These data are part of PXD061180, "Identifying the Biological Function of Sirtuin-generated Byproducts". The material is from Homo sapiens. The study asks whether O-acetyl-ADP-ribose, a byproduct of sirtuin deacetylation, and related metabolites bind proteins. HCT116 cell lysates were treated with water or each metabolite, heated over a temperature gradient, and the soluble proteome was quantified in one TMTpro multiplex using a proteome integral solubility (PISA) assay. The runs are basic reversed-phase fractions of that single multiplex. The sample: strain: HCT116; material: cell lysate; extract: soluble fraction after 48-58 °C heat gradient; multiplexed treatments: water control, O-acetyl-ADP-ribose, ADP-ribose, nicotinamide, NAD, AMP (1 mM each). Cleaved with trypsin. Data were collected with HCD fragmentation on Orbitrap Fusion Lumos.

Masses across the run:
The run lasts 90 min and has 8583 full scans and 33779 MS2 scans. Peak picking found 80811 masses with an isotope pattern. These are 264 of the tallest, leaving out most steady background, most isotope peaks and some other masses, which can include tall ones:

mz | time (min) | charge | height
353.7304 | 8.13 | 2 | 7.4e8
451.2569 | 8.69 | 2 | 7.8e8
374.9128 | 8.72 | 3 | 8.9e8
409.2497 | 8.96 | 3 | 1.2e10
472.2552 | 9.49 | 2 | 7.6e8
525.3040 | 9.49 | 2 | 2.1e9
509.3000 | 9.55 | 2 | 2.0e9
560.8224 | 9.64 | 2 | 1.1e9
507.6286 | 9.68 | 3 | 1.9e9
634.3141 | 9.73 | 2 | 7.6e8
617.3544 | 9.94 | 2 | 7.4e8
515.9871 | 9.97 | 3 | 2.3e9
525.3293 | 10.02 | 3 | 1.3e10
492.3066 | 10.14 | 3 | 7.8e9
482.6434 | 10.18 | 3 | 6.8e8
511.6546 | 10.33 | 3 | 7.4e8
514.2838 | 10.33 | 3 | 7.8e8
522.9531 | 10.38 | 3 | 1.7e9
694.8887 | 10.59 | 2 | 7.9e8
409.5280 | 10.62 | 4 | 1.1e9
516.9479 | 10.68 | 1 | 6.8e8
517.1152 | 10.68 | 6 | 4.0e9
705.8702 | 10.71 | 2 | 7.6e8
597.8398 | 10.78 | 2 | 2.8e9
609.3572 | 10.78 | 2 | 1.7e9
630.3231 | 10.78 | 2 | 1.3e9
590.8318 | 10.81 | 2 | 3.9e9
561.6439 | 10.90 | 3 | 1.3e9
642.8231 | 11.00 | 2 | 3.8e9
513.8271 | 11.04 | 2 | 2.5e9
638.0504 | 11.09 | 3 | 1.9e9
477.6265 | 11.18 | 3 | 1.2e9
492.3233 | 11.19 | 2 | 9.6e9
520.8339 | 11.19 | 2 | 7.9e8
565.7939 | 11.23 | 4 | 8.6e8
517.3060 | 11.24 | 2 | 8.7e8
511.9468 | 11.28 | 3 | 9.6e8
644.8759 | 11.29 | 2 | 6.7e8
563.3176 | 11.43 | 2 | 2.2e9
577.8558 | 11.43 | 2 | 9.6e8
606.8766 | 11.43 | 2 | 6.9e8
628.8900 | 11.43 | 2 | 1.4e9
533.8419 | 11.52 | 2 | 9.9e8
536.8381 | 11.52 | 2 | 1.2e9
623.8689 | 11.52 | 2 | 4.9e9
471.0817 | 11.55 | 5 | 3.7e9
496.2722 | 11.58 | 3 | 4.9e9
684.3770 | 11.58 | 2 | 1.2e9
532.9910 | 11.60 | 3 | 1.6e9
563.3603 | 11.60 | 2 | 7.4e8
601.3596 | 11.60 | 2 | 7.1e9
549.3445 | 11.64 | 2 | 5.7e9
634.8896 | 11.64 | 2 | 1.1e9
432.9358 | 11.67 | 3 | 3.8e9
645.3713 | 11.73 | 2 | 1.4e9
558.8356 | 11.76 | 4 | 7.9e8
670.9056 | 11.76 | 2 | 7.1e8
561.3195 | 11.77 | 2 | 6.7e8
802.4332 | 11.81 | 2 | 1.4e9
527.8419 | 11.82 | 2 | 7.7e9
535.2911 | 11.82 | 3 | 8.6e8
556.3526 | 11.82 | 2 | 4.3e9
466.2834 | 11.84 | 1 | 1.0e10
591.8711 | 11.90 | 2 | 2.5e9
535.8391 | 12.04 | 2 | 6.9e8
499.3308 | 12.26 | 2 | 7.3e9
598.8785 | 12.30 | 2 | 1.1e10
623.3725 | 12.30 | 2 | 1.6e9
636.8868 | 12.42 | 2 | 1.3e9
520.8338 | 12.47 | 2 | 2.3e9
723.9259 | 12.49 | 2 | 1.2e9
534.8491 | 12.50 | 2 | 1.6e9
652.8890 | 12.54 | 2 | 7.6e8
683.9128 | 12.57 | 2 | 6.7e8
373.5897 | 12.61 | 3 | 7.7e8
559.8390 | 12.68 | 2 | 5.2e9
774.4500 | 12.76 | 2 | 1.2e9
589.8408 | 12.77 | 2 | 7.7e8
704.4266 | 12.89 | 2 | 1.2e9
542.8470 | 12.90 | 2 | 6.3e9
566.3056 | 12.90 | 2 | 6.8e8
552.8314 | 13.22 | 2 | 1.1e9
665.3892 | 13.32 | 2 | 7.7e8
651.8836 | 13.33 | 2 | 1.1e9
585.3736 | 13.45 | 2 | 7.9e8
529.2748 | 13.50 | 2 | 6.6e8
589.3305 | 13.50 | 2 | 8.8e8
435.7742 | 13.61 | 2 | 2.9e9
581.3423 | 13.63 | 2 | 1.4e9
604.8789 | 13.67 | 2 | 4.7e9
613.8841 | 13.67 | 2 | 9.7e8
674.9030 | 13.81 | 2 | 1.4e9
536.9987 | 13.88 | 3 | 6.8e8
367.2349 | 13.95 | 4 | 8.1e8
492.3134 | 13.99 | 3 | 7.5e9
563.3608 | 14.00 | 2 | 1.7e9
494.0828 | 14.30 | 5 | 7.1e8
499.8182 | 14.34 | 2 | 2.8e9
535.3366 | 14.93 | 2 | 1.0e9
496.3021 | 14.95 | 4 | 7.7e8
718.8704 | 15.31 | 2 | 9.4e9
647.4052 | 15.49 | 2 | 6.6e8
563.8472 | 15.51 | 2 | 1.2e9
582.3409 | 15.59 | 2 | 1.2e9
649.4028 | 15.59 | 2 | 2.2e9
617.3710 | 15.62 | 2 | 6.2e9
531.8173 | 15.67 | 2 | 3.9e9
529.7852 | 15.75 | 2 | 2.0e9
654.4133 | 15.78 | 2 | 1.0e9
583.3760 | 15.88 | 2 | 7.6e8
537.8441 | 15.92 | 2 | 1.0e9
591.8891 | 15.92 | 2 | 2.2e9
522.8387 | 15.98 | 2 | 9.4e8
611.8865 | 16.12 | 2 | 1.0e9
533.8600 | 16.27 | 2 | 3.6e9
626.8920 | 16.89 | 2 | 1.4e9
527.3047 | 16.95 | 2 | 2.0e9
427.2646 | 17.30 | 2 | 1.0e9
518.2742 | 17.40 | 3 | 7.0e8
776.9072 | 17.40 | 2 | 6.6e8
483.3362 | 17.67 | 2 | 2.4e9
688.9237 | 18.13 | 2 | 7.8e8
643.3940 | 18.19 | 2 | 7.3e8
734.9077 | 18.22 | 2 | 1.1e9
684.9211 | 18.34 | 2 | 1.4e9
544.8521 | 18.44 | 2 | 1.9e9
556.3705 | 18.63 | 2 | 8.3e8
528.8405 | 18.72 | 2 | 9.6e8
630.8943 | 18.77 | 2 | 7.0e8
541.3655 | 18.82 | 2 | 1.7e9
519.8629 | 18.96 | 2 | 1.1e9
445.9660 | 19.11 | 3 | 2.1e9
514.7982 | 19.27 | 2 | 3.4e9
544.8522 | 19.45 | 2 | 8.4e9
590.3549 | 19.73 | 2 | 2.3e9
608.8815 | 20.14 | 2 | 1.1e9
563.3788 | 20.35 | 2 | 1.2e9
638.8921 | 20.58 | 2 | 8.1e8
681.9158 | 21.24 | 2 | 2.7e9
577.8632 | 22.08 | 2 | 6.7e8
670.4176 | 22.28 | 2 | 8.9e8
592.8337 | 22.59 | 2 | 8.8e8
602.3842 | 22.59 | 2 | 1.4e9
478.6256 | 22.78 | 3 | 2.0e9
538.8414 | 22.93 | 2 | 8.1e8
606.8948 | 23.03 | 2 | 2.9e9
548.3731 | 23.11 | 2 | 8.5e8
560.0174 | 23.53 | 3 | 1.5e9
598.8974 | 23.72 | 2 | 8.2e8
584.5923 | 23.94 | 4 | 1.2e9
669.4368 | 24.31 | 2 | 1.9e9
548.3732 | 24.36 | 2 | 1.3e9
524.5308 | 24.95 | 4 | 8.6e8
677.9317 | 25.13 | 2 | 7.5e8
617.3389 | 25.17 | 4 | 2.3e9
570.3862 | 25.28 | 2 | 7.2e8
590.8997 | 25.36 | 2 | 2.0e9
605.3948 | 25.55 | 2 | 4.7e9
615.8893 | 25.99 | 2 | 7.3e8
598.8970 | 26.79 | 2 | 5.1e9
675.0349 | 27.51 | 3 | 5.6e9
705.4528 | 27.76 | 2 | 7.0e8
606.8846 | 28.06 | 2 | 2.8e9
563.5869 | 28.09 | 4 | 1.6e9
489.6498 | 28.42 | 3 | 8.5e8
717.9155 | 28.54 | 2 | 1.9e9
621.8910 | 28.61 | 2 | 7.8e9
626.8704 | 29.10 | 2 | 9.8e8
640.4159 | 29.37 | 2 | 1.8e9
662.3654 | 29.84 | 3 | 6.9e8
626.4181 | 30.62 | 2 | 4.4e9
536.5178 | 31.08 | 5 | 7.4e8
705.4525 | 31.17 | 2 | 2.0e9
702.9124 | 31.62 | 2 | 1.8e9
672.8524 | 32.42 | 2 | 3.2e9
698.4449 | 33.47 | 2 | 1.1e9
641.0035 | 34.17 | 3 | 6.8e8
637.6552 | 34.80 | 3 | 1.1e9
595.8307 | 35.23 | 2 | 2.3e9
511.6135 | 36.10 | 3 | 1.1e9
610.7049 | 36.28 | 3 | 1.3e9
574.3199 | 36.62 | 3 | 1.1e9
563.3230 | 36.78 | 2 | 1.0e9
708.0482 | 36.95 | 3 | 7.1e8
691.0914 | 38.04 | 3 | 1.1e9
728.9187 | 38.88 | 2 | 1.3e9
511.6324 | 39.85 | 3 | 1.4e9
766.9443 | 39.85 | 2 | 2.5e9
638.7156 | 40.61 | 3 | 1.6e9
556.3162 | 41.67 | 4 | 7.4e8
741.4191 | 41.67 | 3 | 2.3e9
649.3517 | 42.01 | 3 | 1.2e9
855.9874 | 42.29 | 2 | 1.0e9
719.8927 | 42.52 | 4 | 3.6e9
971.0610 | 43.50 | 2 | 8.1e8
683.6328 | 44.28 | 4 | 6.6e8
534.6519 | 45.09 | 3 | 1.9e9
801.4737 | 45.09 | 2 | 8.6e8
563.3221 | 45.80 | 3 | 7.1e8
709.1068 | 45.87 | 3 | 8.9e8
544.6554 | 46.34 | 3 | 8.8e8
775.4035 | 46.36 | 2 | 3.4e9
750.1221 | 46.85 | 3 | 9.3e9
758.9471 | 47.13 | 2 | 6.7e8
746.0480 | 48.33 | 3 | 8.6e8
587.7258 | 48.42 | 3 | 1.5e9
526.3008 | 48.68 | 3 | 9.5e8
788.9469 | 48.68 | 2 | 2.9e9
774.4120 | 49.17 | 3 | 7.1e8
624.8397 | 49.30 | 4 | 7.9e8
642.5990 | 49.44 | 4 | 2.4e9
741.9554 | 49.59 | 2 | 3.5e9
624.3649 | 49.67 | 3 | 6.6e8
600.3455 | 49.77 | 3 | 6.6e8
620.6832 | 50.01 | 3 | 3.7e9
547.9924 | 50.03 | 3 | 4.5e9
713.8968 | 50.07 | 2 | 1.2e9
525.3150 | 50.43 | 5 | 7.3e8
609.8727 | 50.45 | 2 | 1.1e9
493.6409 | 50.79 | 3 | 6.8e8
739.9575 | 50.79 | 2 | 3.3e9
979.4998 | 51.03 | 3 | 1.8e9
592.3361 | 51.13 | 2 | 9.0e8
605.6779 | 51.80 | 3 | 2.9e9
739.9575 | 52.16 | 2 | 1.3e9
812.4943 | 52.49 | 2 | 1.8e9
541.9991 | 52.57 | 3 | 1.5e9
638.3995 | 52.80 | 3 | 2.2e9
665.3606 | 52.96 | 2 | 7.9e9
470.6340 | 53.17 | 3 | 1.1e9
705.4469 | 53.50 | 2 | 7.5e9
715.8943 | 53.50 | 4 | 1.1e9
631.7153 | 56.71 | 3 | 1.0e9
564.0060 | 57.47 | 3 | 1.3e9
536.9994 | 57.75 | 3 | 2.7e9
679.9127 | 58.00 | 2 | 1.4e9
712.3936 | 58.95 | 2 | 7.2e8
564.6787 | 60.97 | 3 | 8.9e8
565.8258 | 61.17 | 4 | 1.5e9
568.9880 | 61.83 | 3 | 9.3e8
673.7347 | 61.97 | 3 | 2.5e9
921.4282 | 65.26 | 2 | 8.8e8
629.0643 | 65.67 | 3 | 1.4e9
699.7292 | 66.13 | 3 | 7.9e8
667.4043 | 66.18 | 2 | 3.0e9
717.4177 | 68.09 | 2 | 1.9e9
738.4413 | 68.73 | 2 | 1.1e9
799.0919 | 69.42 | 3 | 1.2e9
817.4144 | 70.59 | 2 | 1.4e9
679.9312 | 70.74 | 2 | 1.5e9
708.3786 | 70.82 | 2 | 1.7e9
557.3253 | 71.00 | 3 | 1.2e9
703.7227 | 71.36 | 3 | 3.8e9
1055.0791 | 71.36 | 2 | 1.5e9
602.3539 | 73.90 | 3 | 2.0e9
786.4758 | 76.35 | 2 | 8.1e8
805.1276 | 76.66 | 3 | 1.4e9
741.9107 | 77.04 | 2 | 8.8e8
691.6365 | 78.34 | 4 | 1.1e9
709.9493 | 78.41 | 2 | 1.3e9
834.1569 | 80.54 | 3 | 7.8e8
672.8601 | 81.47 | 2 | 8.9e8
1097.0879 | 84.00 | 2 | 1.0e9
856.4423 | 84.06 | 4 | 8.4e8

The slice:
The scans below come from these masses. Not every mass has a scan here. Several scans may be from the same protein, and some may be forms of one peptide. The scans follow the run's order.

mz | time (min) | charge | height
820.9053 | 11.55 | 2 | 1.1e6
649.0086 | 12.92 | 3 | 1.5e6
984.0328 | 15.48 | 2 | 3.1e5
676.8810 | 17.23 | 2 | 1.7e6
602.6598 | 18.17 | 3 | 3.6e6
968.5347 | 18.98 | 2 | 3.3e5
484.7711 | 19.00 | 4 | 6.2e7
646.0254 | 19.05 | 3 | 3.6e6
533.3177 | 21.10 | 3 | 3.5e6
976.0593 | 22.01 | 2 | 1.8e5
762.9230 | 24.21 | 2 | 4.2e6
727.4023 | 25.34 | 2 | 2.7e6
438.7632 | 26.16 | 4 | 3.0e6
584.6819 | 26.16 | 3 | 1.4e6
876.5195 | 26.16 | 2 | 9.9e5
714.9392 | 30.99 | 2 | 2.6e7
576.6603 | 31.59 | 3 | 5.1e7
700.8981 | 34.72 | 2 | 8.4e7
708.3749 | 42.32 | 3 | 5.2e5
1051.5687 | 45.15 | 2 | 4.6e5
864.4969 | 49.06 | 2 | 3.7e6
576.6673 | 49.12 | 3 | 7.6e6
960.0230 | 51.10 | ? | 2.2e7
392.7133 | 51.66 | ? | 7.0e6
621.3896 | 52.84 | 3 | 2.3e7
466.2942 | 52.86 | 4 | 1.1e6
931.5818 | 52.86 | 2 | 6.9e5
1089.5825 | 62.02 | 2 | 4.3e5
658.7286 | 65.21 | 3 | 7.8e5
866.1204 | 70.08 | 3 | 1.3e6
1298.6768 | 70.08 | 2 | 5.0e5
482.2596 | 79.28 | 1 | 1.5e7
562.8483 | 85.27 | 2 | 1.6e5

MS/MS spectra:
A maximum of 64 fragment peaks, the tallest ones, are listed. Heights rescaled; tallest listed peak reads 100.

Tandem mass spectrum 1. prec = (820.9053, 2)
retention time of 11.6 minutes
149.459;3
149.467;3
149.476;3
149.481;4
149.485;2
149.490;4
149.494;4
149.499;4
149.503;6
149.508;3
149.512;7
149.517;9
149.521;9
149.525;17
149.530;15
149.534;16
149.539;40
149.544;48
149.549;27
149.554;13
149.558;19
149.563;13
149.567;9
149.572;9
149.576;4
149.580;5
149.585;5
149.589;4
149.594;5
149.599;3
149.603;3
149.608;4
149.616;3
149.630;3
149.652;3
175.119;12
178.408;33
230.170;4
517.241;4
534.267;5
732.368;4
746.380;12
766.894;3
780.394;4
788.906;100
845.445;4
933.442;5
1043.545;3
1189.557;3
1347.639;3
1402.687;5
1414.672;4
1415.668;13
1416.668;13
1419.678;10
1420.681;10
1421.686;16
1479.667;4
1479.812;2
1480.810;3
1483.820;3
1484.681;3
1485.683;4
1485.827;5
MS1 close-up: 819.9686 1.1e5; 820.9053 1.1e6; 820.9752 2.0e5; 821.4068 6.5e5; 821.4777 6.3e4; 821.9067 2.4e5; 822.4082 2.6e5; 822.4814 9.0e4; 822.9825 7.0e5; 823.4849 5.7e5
Best candidate: (+304.21)-M(+15.99)QQGGSPTPFDR
ID confidence: favoured, 75%
Source protein: ATP-dependent 6-phosphofructokinase, muscle type (PFKM, P08237), if the peptide is right
Assigned peaks:
mz,ion
175.119,y1
517.241,y4-NH3
534.267,y4
732.368,y6
788.906,prec-CH4SO^2
845.445,b6-CH4SO
933.442,y9
1043.545,b8-CH4SO
1189.557,y11
1402.687,b11-CH4SO

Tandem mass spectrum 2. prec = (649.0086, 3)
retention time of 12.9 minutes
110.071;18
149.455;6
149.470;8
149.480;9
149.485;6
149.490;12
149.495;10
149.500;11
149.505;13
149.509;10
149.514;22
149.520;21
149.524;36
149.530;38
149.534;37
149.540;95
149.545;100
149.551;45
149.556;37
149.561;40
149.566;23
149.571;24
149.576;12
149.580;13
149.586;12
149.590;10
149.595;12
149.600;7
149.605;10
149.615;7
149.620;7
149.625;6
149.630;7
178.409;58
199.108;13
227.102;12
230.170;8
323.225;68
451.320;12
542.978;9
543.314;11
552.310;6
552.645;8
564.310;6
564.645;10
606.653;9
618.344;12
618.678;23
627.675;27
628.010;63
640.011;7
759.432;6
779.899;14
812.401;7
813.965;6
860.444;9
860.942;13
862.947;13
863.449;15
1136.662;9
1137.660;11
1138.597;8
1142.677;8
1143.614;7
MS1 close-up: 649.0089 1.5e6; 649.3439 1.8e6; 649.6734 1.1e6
Best candidate: unknown

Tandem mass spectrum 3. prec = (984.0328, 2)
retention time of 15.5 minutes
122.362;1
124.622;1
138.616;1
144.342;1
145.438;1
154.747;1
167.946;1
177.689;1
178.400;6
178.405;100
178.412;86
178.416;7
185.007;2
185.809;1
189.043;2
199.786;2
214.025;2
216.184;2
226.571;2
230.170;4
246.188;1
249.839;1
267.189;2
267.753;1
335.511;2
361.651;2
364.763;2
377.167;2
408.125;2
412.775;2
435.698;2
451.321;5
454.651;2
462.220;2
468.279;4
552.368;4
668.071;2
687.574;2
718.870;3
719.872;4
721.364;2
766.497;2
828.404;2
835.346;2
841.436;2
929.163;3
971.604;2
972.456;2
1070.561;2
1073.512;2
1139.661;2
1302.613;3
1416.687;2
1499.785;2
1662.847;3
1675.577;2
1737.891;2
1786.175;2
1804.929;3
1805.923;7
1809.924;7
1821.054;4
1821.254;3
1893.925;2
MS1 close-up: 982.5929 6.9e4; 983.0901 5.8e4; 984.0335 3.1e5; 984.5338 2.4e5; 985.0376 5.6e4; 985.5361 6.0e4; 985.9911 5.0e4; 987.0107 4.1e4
Best candidate: (+304.21)-YSGSEGSTQTLTK(+304.21)
ID confidence: probable, 90%
Source protein: Protein S100-P (S100P, P25815)
Assigned peaks:
mz,ion
451.321,y1
468.279,b1
552.368,y2
766.497,y4
828.404,b5
972.456,b7
1073.512,b8
1139.661,y8
1302.613,b10
1499.785,y12

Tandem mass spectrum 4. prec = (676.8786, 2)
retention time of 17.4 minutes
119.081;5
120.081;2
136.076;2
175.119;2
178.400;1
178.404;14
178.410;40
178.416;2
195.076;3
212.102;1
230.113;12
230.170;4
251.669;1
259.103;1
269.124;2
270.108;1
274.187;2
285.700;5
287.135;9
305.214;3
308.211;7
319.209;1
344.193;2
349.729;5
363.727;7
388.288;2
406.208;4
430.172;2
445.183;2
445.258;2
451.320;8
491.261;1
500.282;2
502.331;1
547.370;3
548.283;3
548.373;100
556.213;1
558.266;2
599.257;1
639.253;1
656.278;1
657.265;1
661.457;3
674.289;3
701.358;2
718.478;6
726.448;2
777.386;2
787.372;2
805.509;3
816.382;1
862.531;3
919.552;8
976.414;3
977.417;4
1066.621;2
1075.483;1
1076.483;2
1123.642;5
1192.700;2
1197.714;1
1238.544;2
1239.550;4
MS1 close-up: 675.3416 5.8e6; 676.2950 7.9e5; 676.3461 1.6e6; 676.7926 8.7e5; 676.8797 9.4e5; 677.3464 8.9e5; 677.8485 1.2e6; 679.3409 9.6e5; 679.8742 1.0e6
Best candidate: TQGFGGSGIPK(+304.21)
ID confidence: secure, 99%
Source protein: Kunitz-type protease inhibitor 1 (SPINT1, O43278)
Assigned peaks:
mz,ion
120.081,imm F
212.102,b2-H2O
230.113,b2
259.103,internal-GGSG
269.124,b3-H2O
270.108,b3-NH3
287.135,b3
305.214,whole tag
451.320,y1
548.373,y2
661.457,y3
674.289,b8-H2O
718.478,y4
787.372,b9-H2O
805.509,y5
862.531,y6
919.552,y7
1066.621,y8
1123.642,y9

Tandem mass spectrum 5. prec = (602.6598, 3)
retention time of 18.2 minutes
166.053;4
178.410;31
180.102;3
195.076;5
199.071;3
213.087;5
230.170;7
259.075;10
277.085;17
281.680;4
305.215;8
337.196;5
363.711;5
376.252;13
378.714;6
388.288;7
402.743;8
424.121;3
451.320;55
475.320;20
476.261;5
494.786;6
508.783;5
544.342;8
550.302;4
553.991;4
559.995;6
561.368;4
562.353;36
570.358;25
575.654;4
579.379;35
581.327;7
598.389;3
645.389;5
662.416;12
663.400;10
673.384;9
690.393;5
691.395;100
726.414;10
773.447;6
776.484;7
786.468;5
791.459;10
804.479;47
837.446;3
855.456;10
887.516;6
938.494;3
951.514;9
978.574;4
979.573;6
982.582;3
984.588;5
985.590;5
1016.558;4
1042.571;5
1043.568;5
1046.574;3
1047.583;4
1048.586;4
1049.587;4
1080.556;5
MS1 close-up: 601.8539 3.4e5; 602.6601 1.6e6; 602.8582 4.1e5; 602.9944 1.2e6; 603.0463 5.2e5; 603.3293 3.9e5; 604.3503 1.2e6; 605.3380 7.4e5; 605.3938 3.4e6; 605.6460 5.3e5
Best candidate: (+304.21)-AVSEIM(+15.99)EM(+15.99)QK(+304.21)
ID confidence: secure, 99%
Source protein: Isoform 4 of Inhibitor of nuclear factor kappa-B kinase-interacting protein (IKBIP, Q70UQ0-4)
Assigned peaks:
mz,ion
259.075,internal-M(+15.99)E-H2O
277.085,internal-M(+15.99)E
281.680,y2-NH3^2
305.215,whole tag
363.711,y3^2
376.252,b1
424.121,internal-M(+15.99)EM(+15.99)
451.320,y1
475.320,b2
544.342,b3-H2O
561.368,y2-H2O
562.353,b3
579.379,y2
581.327,prec-CH4SO^3
662.416,y3-CH4SO
663.400,a4
673.384,b4-H2O
691.395,b4
726.414,y3
776.484,a5
786.468,b5-H2O
791.459,y4-CH4SO
804.479,b5
837.446,y4-H2O
855.456,y4
887.516,b6-CH4SO
938.494,y5-CH4SO
951.514,b6
1016.558,b7-CH4SO
1080.556,b7

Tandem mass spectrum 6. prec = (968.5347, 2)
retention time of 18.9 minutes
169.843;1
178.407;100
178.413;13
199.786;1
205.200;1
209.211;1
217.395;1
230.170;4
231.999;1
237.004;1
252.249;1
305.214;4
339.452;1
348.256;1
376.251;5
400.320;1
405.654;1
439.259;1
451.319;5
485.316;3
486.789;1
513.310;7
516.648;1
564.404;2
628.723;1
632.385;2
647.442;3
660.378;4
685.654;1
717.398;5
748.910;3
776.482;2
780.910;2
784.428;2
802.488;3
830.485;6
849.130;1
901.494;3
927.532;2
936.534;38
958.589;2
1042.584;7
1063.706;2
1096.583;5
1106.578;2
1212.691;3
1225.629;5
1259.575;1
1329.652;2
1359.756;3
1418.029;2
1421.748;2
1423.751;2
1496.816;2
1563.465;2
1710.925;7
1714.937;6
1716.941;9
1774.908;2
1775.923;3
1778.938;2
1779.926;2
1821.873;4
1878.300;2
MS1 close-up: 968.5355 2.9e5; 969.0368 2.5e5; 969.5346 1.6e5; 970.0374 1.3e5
Best candidate: (+304.21)-AHFGIHEEM(+15.99)LK(+304.21)
ID confidence: secure, 99%
Source protein: Protein arginine N-methyltransferase 1 (PRMT1, Q99873) (or a close relative)
Assigned peaks:
mz,ion
305.214,whole tag
348.256,a1
376.251,b1
451.319,y1
485.316,a2
513.310,b2
564.404,y2
632.385,a3
647.442,y3-CH4SO
660.378,b3
717.398,b4
748.910,y10-CH4SO^2
776.482,y4-CH4SO
780.910,y10^2
802.488,a5
830.485,b5
936.534,prec-CH4SO^2
1042.584,y6-CH4SO
1096.583,b7
1106.578,y6
1212.691,y8-CH4SO
1225.629,b8
1359.756,y9-CH4SO
1421.748,b10-CH4SO
1423.751,y9
1496.816,y10-CH4SO

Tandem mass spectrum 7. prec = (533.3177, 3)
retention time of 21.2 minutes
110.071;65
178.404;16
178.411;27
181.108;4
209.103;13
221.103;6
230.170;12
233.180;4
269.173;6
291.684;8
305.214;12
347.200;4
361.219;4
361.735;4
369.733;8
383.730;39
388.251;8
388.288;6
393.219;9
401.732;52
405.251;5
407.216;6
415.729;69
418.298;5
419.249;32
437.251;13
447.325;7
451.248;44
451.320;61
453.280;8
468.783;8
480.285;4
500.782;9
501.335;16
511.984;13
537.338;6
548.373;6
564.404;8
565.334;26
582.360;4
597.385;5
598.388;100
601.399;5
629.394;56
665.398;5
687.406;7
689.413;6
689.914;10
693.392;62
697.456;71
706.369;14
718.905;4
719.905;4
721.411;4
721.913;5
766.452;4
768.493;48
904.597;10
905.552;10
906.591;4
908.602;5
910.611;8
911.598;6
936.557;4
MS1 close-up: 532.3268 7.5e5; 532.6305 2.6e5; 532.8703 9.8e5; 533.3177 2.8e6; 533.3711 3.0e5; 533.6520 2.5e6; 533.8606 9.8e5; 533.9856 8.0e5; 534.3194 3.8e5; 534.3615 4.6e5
Best candidate: (+304.21)-M(+15.99)IQHAVFK(+304.21)
ID confidence: secure, 99%
Source protein: Signal recognition particle subunit SRP54 (SRP54, P61011)
Assigned peaks:
mz,ion
110.071,imm H
181.108,internal-HA-CO
209.103,internal-HA
305.214,whole tag
407.216,b4-NH3^2
415.729,b4^2
451.248,b5^2
451.320,y1
453.280,y5^2
500.782,b6^2
501.335,b2-CH4SO
511.984,prec-CH4SO^3
537.338,a2
565.334,b2
598.388,y2
629.394,b3-CH4SO
665.398,a3
693.392,b3
697.456,y3
766.452,b4-CH4SO
768.493,y4
905.552,y5
936.557,b6-CH4SO

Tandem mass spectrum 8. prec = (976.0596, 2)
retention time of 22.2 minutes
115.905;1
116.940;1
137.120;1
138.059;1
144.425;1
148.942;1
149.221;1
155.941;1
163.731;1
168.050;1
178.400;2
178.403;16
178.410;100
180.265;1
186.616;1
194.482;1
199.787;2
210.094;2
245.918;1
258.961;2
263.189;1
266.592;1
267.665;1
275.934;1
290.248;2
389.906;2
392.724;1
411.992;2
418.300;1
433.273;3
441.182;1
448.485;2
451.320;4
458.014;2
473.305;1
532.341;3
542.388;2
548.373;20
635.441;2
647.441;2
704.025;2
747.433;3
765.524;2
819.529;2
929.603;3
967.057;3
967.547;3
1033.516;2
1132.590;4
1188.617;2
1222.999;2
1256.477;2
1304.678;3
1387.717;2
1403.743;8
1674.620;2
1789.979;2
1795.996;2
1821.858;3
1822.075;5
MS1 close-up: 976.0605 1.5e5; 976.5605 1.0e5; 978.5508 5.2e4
Best candidate: (+304.21)-QVTNGGDGVTAVPK(+304.21)
ID confidence: secure, 99%
Source protein: NBAS subunit of NRZ tethering complex (NBAS, A2RRP1)
Assigned peaks:
mz,ion
433.273,b1
451.320,y1
532.341,b2
548.373,y2
647.441,y3
747.433,b4
819.529,y5
967.057,prec-H2O^2
967.547,prec-NH3^2
1033.516,b8
1132.590,b9
1304.678,b11
1403.743,b12

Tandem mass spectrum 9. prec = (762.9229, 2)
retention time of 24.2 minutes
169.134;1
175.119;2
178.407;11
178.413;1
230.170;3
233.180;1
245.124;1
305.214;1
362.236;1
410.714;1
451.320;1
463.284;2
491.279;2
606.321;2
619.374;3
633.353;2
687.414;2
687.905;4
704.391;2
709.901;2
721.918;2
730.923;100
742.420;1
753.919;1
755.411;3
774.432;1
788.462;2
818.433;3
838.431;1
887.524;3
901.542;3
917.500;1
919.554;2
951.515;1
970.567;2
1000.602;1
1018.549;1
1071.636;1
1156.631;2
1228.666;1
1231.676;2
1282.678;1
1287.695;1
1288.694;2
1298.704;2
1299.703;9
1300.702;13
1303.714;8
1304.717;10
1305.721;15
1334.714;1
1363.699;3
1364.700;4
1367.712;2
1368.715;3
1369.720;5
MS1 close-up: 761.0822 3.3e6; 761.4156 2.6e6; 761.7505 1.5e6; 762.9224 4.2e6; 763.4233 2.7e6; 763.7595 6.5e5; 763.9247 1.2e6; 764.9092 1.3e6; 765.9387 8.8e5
Best candidate: (+304.21)-GEM(+15.99)VTILAQSR
ID confidence: probable, 90%
Source protein: Tight junction protein 2 (TJP2, Q9UDY2)
Assigned peaks:
mz,ion
175.119,y1
245.124,y2-NH3
305.214,whole tag
362.236,b1
463.284,a2
491.279,b2
687.414,y6
730.923,prec-CH4SO^2
753.919,prec-H2O^2
774.432,b5-CH4SO
788.462,y7
838.431,b5
887.524,y8
951.515,b6
970.567,y9-CH4SO
1000.602,b7-CH4SO
1071.636,b8-CH4SO

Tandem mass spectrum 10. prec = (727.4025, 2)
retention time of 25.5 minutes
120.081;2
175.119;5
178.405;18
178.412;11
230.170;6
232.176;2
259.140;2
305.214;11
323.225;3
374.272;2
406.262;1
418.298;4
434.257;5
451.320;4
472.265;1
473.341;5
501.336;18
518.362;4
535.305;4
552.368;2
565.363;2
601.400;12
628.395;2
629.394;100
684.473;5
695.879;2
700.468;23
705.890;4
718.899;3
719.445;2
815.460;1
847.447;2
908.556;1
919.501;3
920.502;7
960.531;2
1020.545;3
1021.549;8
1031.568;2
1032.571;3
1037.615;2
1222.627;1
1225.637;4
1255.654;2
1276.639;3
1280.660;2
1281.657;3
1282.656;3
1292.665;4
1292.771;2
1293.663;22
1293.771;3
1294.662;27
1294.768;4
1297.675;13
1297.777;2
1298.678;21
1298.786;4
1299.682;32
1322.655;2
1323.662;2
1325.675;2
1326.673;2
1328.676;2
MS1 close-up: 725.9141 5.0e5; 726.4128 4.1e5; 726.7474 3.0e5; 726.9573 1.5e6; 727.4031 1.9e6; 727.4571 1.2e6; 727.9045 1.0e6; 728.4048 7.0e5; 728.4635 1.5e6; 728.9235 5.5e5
Best candidate: (+304.21)-ETPQSLAFTR
ID confidence: probable, 90%
Source protein: Tight junction protein 2 (TJP2, Q9UDY2)
Assigned peaks:
mz,ion
120.081,imm F
175.119,y1
259.140,y2-NH3
305.214,whole tag
406.262,a1
434.257,b1
535.305,b2
847.447,b5
919.501,y8
960.531,b6
1020.545,y9
1031.568,b7

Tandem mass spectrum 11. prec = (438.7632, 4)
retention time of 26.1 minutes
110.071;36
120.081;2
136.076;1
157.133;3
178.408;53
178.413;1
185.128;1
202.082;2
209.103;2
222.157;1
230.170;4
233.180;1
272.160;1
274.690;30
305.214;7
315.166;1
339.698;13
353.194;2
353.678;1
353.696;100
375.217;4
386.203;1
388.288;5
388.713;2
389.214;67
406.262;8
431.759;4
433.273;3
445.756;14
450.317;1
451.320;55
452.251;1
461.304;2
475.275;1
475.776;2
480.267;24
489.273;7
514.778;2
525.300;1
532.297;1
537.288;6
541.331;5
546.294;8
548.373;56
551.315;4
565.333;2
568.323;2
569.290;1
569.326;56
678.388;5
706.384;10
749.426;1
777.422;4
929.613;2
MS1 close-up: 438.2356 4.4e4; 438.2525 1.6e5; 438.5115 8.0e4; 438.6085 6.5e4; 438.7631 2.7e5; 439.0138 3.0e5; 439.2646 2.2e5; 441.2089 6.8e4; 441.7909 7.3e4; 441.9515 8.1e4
Best candidate: (+304.21)-TYHALSNLPK(+304.21)
ID confidence: secure, 99%
Source protein: 26S proteasome non-ATPase regulatory subunit 11 (PSMD11, O00231)
Assigned peaks:
mz,ion
110.071,imm H
136.076,imm Y
157.133,internal-AL-CO
185.128,internal-AL
202.082,internal-SN
209.103,internal-HA
272.160,internal-ALS
274.690,y2^2
305.214,whole tag
315.166,internal-LSN
353.696,b3^2
386.203,internal-ALSN
389.214,b4^2
406.262,b1
445.756,b5^2
451.320,y1
480.267,b6-H2O^2
489.273,b6^2
537.288,b7-H2O^2
541.331,a2
546.294,b7^2
548.373,y2
551.315,b2-H2O
569.326,b2
678.388,a3
706.384,b3
749.426,a4
777.422,b4

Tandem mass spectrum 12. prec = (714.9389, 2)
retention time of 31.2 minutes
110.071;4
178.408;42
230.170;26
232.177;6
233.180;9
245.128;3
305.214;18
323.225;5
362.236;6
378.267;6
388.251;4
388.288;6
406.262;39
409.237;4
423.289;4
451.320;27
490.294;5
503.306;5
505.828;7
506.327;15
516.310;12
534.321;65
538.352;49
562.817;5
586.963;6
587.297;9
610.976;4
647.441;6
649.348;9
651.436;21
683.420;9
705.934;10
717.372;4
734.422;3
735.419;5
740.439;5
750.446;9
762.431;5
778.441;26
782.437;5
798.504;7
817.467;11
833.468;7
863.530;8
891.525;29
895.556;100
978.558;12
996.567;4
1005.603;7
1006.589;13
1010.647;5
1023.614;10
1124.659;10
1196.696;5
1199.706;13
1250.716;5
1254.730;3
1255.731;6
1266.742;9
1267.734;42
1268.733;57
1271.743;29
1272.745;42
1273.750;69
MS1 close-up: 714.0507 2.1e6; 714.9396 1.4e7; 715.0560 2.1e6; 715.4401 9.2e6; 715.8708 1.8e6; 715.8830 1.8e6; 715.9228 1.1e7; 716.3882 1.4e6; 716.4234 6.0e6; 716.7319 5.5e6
Best candidate: (+304.21)-TQPFISK(+304.21)
ID confidence: secure, 99%
Source protein: Signal recognition particle subunit SRP54 (SRP54, P61011)
Assigned peaks:
mz,ion
245.128,internal-PF
305.214,whole tag
378.267,a1
406.262,b1
451.320,y1
503.306,y6-H2O^2
506.327,a2
516.310,b2-H2O
534.321,b2
538.352,y2
651.436,y3
705.934,prec-H2O^2
750.446,a4
778.441,b4
798.504,y4
863.530,a5
891.525,b5
895.556,y5
978.558,b6
1005.603,y6-H2O
1006.589,y6-NH3
1023.614,y6
Probable co-eluting peptide: (+304.21)-AASDIAM(+15.99)TELPPTHPIR (3+, m/z 714.05): b4 649.348, b5 762.431, y7 817.467, b6 833.468

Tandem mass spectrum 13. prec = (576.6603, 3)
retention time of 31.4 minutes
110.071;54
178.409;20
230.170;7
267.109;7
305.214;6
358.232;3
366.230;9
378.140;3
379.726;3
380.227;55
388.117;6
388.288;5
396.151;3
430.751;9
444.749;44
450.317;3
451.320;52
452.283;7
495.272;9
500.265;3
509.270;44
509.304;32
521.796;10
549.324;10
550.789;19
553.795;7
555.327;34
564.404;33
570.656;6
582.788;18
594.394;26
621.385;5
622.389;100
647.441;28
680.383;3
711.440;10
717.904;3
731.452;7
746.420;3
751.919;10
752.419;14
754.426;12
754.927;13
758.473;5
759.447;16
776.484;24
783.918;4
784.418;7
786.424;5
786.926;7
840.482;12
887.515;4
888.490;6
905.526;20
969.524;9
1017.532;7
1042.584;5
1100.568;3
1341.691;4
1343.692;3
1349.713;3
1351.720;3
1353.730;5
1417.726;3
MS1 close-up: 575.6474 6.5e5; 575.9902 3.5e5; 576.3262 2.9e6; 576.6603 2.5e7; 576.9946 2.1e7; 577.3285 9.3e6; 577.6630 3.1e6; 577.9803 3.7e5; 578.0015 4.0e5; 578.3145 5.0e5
Compared with scan 6, the neutral mass is about 208.10 Da lighter. The peaks in common include scan 6's y1 and y2. Moved by the same mass: that scan's b3 to 452.283 (b1 here), b4 to 509.304 (b2 here), b5 to 622.389 (b3 here), b7 to 888.490 (b5 here), b8 to 1017.532 (b6 here).
Best candidate: (+304.21)-FGIHEEM(+15.99)LK(+304.21)
ID confidence: secure, 99%
Source protein: Protein arginine N-methyltransferase 1 (PRMT1, Q99873) (or a close relative)
Assigned peaks:
mz,ion
110.071,imm H
267.109,internal-HE
305.214,whole tag
378.140,internal-HEE-H2O
380.227,b4^2
396.151,internal-HEE
444.749,b5^2
451.320,y1
452.283,b1
500.265,b6-H2O^2
509.270,b6^2
509.304,b2
521.796,y6-CH4SO^2
553.795,y6^2
555.327,prec-CH4SO^3
564.404,y2
570.656,prec-H2O^3
582.788,b7^2
594.394,a3
622.389,b3
647.441,y3-CH4SO
711.440,y3
731.452,a4
759.447,b4
776.484,y4-CH4SO
840.482,y4
888.490,b5
905.526,y5-CH4SO
969.524,y5
1017.532,b6
1042.584,y6-CH4SO
1100.568,b7-CH4SO

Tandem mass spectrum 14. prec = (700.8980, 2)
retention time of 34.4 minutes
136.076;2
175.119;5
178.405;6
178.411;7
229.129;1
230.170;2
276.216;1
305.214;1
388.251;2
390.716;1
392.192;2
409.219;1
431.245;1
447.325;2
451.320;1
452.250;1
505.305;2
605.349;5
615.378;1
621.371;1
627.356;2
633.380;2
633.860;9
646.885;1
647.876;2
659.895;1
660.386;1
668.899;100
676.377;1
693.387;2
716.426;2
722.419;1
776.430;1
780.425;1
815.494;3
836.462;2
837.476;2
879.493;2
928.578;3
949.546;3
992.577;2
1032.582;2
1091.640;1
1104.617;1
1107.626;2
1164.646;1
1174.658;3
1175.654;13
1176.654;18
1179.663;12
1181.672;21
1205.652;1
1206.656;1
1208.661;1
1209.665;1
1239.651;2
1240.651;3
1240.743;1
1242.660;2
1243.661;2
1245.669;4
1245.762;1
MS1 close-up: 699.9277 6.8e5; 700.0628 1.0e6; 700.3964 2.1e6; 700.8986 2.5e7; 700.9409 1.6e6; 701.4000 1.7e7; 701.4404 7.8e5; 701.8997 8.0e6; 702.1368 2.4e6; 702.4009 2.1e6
Best candidate: (+304.21)-M(+15.99)LNTVLYAR
ID confidence: probable, 90%
Source protein: Protein arginine N-methyltransferase 1 (PRMT1, Q99873)
Assigned peaks:
mz,ion
136.076,imm Y
175.119,y1
229.129,y2-NH3
305.214,whole tag
392.192,y3-NH3
409.219,y3
452.250,b1
615.378,b3-CH4SO
621.371,y5
668.899,prec-CH4SO^2
716.426,b4-CH4SO
722.419,y6
780.425,b4
815.494,b5-CH4SO
836.462,y7
879.493,b5
928.578,b6-CH4SO
949.546,y8
992.577,b6
1091.640,b7-CH4SO
1208.661,b8-H2O
1209.665,b8-H2O 13C

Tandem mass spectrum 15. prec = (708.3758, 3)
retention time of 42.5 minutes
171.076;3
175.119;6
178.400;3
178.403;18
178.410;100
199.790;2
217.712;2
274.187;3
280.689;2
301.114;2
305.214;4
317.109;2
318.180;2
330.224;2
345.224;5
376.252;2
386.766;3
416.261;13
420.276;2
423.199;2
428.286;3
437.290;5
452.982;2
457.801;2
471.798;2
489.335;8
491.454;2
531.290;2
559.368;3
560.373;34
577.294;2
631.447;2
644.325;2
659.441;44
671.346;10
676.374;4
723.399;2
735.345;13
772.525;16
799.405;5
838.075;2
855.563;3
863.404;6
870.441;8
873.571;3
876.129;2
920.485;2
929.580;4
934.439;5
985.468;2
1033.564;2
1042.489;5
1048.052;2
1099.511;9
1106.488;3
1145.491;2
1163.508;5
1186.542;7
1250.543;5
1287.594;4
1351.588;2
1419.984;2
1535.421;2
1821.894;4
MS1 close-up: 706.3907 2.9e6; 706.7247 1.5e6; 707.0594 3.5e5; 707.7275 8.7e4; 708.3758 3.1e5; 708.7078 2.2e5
Best candidate: (+304.21)-AIAVLTSGGDAQGM(+15.99)N(+0.98)AAVR
ID confidence: secure, 99%
Source protein: ATP-dependent 6-phosphofructokinase, muscle type (PFKM, P08237)
Assigned peaks:
mz,ion
175.119,y1
274.187,y2
301.114,internal-GGDA
305.214,whole tag
317.109,internal-SGGD
345.224,y3
376.252,b1
416.261,y4
489.335,b2
531.290,y5
560.373,b3
631.447,a4
659.441,b4
671.346,y7-CH4SO
735.345,y7
772.525,b5
799.405,y8-CH4SO
855.563,b6-H2O
863.404,y8
870.441,y9-CH4SO
873.571,b6
934.439,y9
985.468,y10-CH4SO
1042.489,y11-CH4SO
1099.511,y12-CH4SO
1106.488,y11
1145.491,y12-H2O
1163.508,y12
1186.542,y13-CH4SO
1250.543,y13
1287.594,y14-CH4SO
1351.588,y14

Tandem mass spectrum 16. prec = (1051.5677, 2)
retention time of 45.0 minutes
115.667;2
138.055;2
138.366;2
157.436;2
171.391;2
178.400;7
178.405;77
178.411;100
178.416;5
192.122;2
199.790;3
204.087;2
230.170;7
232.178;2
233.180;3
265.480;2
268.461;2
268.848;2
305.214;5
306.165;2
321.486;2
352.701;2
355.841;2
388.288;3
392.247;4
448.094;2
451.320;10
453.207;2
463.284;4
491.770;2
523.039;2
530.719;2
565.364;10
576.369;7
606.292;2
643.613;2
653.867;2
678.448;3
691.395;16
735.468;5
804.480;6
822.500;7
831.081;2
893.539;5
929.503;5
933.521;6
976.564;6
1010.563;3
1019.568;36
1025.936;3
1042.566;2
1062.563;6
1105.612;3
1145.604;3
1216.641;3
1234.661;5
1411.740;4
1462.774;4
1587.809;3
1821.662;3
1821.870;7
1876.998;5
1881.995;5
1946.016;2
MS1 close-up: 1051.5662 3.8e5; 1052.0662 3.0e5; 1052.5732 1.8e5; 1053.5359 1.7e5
Best candidate: (+304.21)-SAIDLEEM(+15.99)ASGLNK(+304.21)
ID confidence: secure, 99%
Source protein: Signal recognition particle subunit SRP54 (SRP54, P61011)
Assigned peaks:
mz,ion
305.214,whole tag
392.247,b1
451.320,y1
463.284,b2
565.364,y2
576.369,b3
678.448,y3
691.395,b4
735.468,y4
804.480,b5
822.500,y5
893.539,y6
933.521,b6
1019.568,prec-CH4SO^2
1042.566,prec-H2O^2
1062.563,b7
1105.612,y8-CH4SO
1145.604,b8-CH4SO
1216.641,b9-CH4SO
1234.661,y9-CH4SO
1411.740,y10
1462.774,y11-CH4SO

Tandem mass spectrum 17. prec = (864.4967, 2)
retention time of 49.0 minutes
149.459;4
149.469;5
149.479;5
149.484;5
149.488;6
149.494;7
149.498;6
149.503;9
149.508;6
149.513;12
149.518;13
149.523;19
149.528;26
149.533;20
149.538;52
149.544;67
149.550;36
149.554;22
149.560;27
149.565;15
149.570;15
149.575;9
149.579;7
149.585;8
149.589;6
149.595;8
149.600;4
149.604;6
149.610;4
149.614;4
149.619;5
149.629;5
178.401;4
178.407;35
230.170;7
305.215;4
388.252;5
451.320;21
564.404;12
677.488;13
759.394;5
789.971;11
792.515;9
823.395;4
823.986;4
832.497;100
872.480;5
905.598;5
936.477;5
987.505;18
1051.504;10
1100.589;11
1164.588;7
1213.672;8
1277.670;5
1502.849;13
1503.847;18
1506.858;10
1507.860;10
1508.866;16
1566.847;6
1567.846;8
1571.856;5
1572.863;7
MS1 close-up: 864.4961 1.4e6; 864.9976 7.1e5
Best candidate: (+304.21)-M(+15.99)QNELDILK(+304.21)
ID confidence: probable, 90%
Source protein: Isoform 4 of Inhibitor of nuclear factor kappa-B kinase-interacting protein (IKBIP, Q70UQ0-4)
Assigned peaks:
mz,ion
305.215,whole tag
388.252,y4-NH3^2
451.320,y1
564.404,y2
677.488,y3
759.394,b4-CH4SO
792.515,y4
823.395,b4
832.497,prec-CH4SO^2
872.480,b5-CH4SO
905.598,y5
936.477,b5
987.505,b6-CH4SO
1051.504,b6
1100.589,b7-CH4SO
1164.588,b7
1213.672,b8-CH4SO
1277.670,b8

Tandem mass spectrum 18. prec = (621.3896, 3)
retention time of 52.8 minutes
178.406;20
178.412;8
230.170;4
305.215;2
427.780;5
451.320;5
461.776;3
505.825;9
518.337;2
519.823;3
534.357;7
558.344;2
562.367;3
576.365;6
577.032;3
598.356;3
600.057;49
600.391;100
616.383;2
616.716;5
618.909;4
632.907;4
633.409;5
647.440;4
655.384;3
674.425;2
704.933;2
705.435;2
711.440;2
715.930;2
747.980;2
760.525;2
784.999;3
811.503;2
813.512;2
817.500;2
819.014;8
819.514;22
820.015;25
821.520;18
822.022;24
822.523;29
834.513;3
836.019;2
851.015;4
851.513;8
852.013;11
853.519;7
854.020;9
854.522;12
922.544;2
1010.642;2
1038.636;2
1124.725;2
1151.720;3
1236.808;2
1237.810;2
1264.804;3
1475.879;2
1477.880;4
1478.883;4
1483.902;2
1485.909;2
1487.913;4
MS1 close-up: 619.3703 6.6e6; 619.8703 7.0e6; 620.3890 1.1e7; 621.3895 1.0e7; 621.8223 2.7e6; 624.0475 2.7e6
Best candidate: (+304.21)-GRPGPIGVLLM(+15.99)K(+304.21)
ID confidence: probable, 90%
Source protein: Tight junction protein 2 (TJP2, Q9UDY2)
Assigned peaks:
mz,ion
305.215,whole tag
451.320,y1
461.776,b7-NH3^2
518.337,b2
519.823,b8^2
534.357,y2-CH4SO
576.365,b9^2
598.356,y2
600.057,prec-CH4SO^3
600.391,prec-CH4SO^3 13C
632.907,b10^2
633.409,b10^2 13C
647.440,y3-CH4SO
655.384,b4-NH3
711.440,y3
760.525,y4-CH4SO
922.544,b7-NH3
1010.642,a8
1038.636,b8
1151.720,b9
1236.808,a10
1237.810,a10 13C
1264.804,b10
1483.902,y11-NH3

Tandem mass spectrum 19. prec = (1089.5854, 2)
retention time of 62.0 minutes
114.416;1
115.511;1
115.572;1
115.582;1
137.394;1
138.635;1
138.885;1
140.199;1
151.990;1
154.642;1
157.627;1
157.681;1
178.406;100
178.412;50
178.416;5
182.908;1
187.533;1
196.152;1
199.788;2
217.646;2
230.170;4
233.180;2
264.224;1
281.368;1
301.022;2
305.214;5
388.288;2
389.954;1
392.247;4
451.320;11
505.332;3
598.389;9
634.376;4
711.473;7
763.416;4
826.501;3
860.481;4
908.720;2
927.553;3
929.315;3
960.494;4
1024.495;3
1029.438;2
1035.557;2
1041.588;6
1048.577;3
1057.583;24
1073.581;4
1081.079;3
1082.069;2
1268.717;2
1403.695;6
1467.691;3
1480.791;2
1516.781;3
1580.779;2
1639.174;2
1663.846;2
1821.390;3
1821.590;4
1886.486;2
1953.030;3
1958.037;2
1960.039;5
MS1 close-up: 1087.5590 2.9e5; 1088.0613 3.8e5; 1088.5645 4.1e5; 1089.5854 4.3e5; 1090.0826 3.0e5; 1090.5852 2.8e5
Best candidate: (+304.21)-SLEEM(+15.99)NINTDIFK(+304.21)
ID confidence: secure, 99%
Source protein: Isoform 4 of Inhibitor of nuclear factor kappa-B kinase-interacting protein (IKBIP, Q70UQ0-4)
Assigned peaks:
mz,ion
305.214,whole tag
392.247,b1
451.320,y1
505.332,b2
598.389,y2
634.376,b3
711.473,y3
763.416,b4
826.501,y4
927.553,y5
960.494,b6-CH4SO
1024.495,b6
1041.588,y6
1057.583,prec-CH4SO^2
1073.581,b7-CH4SO
1081.079,prec-NH3^2
1268.717,y8
1403.695,b10-CH4SO
1467.691,b10
1480.791,y10-CH4SO
1516.781,b11-CH4SO
1580.779,b11
1663.846,b12-CH4SO

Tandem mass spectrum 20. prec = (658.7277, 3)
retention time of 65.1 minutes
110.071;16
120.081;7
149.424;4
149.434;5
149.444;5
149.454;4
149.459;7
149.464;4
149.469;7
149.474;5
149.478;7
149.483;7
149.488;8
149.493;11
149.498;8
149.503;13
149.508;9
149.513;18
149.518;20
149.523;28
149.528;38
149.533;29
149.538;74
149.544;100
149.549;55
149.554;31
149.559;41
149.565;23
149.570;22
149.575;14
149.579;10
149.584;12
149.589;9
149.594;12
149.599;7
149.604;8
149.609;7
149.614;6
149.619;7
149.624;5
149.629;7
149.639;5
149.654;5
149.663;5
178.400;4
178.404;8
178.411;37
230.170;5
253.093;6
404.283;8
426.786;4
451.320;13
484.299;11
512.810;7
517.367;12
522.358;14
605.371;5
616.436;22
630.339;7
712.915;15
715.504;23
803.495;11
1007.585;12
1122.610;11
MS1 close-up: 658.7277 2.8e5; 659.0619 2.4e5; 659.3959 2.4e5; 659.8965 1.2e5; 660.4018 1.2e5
Best candidate: (+304.21)-VLVVHDGFE(-18.01)GLAK(+304.21)
ID confidence: probable, 85%
Source protein: ATP-dependent 6-phosphofructokinase, muscle type (PFKM, P08237)
Assigned peaks:
mz,ion
110.071,imm H
120.081,imm F
404.283,b1
426.786,b5^2
451.320,y1
484.299,b6^2
512.810,b7^2
517.367,b2
522.358,y2
616.436,b3
630.339,y9^2
715.504,b4
803.495,y5
1007.585,y7
1122.610,y8

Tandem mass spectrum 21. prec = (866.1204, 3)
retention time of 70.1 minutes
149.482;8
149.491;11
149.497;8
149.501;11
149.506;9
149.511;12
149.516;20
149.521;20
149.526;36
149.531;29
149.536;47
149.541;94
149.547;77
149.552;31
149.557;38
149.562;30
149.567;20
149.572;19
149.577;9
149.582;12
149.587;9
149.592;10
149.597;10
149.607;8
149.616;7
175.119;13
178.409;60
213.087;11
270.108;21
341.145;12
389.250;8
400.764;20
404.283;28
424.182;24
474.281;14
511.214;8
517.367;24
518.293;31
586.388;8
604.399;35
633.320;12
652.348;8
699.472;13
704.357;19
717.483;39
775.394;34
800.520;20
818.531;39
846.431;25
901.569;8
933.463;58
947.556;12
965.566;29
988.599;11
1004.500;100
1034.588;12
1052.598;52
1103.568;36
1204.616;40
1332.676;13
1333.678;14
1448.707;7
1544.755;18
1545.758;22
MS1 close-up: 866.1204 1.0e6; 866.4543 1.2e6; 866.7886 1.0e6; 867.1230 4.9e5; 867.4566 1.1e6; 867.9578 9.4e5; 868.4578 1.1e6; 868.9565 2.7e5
Best candidate: (+304.21)-VLSLTM(+15.99)SPDGATVASAAADETLR
ID confidence: secure, 99%
Source protein: Cell division cycle protein 20 homolog (CDC20, Q12834)
Assigned peaks:
mz,ion
175.119,y1
213.087,internal-PD
270.108,internal-PDG
341.145,internal-PDGA
389.250,y3
404.283,b1
517.367,b2
518.293,y4
586.388,b3-H2O
604.399,b3
633.320,y5
699.472,b4-H2O
704.357,y6
717.483,b4
775.394,y7
800.520,b5-H2O
818.531,b5
846.431,y8
901.569,b6-CH4SO
933.463,y9
947.556,b6-H2O
965.566,b6
988.599,b7-CH4SO
1004.500,y10
1034.588,b7-H2O
1052.598,b7
1103.568,y11
1204.616,y12
1332.676,y14
1333.678,y14 13C
1544.755,y16
1545.758,y16 13C

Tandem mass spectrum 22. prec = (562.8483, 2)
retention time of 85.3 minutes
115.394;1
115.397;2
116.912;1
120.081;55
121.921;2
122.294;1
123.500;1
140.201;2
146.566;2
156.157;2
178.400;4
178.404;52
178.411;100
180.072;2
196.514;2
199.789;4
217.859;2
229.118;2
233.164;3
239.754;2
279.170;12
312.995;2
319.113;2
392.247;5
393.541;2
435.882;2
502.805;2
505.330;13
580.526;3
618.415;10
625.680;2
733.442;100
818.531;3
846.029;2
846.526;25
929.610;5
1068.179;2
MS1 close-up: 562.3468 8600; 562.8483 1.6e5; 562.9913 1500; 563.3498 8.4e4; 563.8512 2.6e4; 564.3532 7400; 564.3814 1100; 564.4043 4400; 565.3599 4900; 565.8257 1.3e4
Best candidate: (+304.21)-SLLDLFL
ID confidence: favoured, 70%
Alternative assignments: (+304.21)-SILDLFL - outside chance, 5%
Source protein: 26S proteasome non-ATPase regulatory subunit 11 (PSMD11, O00231) (or a close relative), if the peptide is right
Assigned peaks for the first candidate:
mz,ion
120.081,imm F
229.118,internal-LD
279.170,y2
392.247,b1
505.330,b2
618.415,b3
733.442,b4
818.531,a5
846.526,b5

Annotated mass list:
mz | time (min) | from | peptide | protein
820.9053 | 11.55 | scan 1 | (+304.21)-M(+15.99)QQGGSPTPFDR (uncertain) | PFKM, if the peptide is right
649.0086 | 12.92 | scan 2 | unassigned | -
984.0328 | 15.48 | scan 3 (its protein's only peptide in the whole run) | (+304.21)-YSGSEGSTQTLTK(+304.21) | S100P (rests on one peptide)
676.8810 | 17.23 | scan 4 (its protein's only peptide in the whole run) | TQGFGGSGIPK(+304.21) | SPINT1 (rests on one peptide)
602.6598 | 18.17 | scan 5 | (+304.21)-AVSEIM(+15.99)EM(+15.99)QK(+304.21) | IKBIP
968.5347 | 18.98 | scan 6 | (+304.21)-AHFGIHEEM(+15.99)LK(+304.21) | PRMT1 (or a close relative)
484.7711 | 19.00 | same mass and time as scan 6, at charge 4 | (+304.21)-AHFGIHEEM(+15.99)LK(+304.21) | PRMT1 (or a close relative)
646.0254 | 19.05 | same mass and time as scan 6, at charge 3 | (+304.21)-AHFGIHEEM(+15.99)LK(+304.21) | PRMT1 (or a close relative)
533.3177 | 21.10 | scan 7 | (+304.21)-M(+15.99)IQHAVFK(+304.21) | SRP54
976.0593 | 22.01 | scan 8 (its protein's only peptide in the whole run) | (+304.21)-QVTNGGDGVTAVPK(+304.21) | NBAS (rests on one peptide)
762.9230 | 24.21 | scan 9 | (+304.21)-GEM(+15.99)VTILAQSR | TJP2
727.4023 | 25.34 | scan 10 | (+304.21)-ETPQSLAFTR | TJP2
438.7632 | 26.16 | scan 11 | (+304.21)-TYHALSNLPK(+304.21) | PSMD11
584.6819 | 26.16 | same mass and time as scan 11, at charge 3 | (+304.21)-TYHALSNLPK(+304.21) | PSMD11
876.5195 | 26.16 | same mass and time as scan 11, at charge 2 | (+304.21)-TYHALSNLPK(+304.21) | PSMD11
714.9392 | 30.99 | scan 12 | (+304.21)-TQPFISK(+304.21) | SRP54
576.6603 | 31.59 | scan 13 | (+304.21)-FGIHEEM(+15.99)LK(+304.21) | PRMT1 (or a close relative)
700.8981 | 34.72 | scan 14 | (+304.21)-M(+15.99)LNTVLYAR | PRMT1
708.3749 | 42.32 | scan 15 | (+304.21)-AIAVLTSGGDAQGM(+15.99)N(+0.98)AAVR | PFKM
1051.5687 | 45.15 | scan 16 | (+304.21)-SAIDLEEM(+15.99)ASGLNK(+304.21) | SRP54
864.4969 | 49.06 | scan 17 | (+304.21)-M(+15.99)QNELDILK(+304.21) | IKBIP
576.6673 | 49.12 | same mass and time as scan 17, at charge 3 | (+304.21)-M(+15.99)QNELDILK(+304.21) | IKBIP
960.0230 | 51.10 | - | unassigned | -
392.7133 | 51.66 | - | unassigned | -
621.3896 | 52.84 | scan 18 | (+304.21)-GRPGPIGVLLM(+15.99)K(+304.21) | TJP2
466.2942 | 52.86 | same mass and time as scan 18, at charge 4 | (+304.21)-GRPGPIGVLLM(+15.99)K(+304.21) | TJP2
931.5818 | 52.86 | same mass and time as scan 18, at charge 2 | (+304.21)-GRPGPIGVLLM(+15.99)K(+304.21) | TJP2
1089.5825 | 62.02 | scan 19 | (+304.21)-SLEEM(+15.99)NINTDIFK(+304.21) | IKBIP
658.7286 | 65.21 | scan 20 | (+304.21)-VLVVHDGFE(-18.01)GLAK(+304.21) | PFKM
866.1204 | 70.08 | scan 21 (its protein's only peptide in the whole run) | (+304.21)-VLSLTM(+15.99)SPDGATVASAAADETLR | CDC20 (rests on one peptide)
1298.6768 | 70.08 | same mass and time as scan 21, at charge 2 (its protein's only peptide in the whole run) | (+304.21)-VLSLTM(+15.99)SPDGATVASAAADETLR | CDC20 (rests on one peptide)
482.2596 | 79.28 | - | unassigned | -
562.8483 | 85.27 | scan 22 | (+304.21)-SLLDLFL (uncertain) | PSMD11 (or a close relative), if the peptide is right

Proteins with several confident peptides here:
- Scans 5, 17 and 19: 3 peptides of Isoform 4 of Inhibitor of nuclear factor kappa-B kinase-interacting protein (IKBIP, Q70UQ0-4). These scans cover residues 162-174, 314-323 and 337-345 of its 377 residues.
- Scans 6, 13 and 14: 3 peptides of Protein arginine N-methyltransferase 1 (PRMT1, Q99873). These scans cover residues 58-68 and 173-181 of its 371 residues. 2 of the peptides could also come from a close relative.
- Scans 7, 12 and 16: 3 peptides of Signal recognition particle subunit SRP54 (SRP54, P61011). These scans cover residues 58-71, 74-81 and 287-293 of its 504 residues.
- Scans 9, 10 and 18: 3 peptides of Tight junction protein 2 (TJP2, Q9UDY2). These scans cover residues 301-312, 581-591 and 618-627 of its 1190 residues.
- Scans 15 and 20: 2 peptides of ATP-dependent 6-phosphofructokinase, muscle type (PFKM, P08237). These scans cover residues 17-35 and 433-445 of its 780 residues. Scan 1 may belong here too.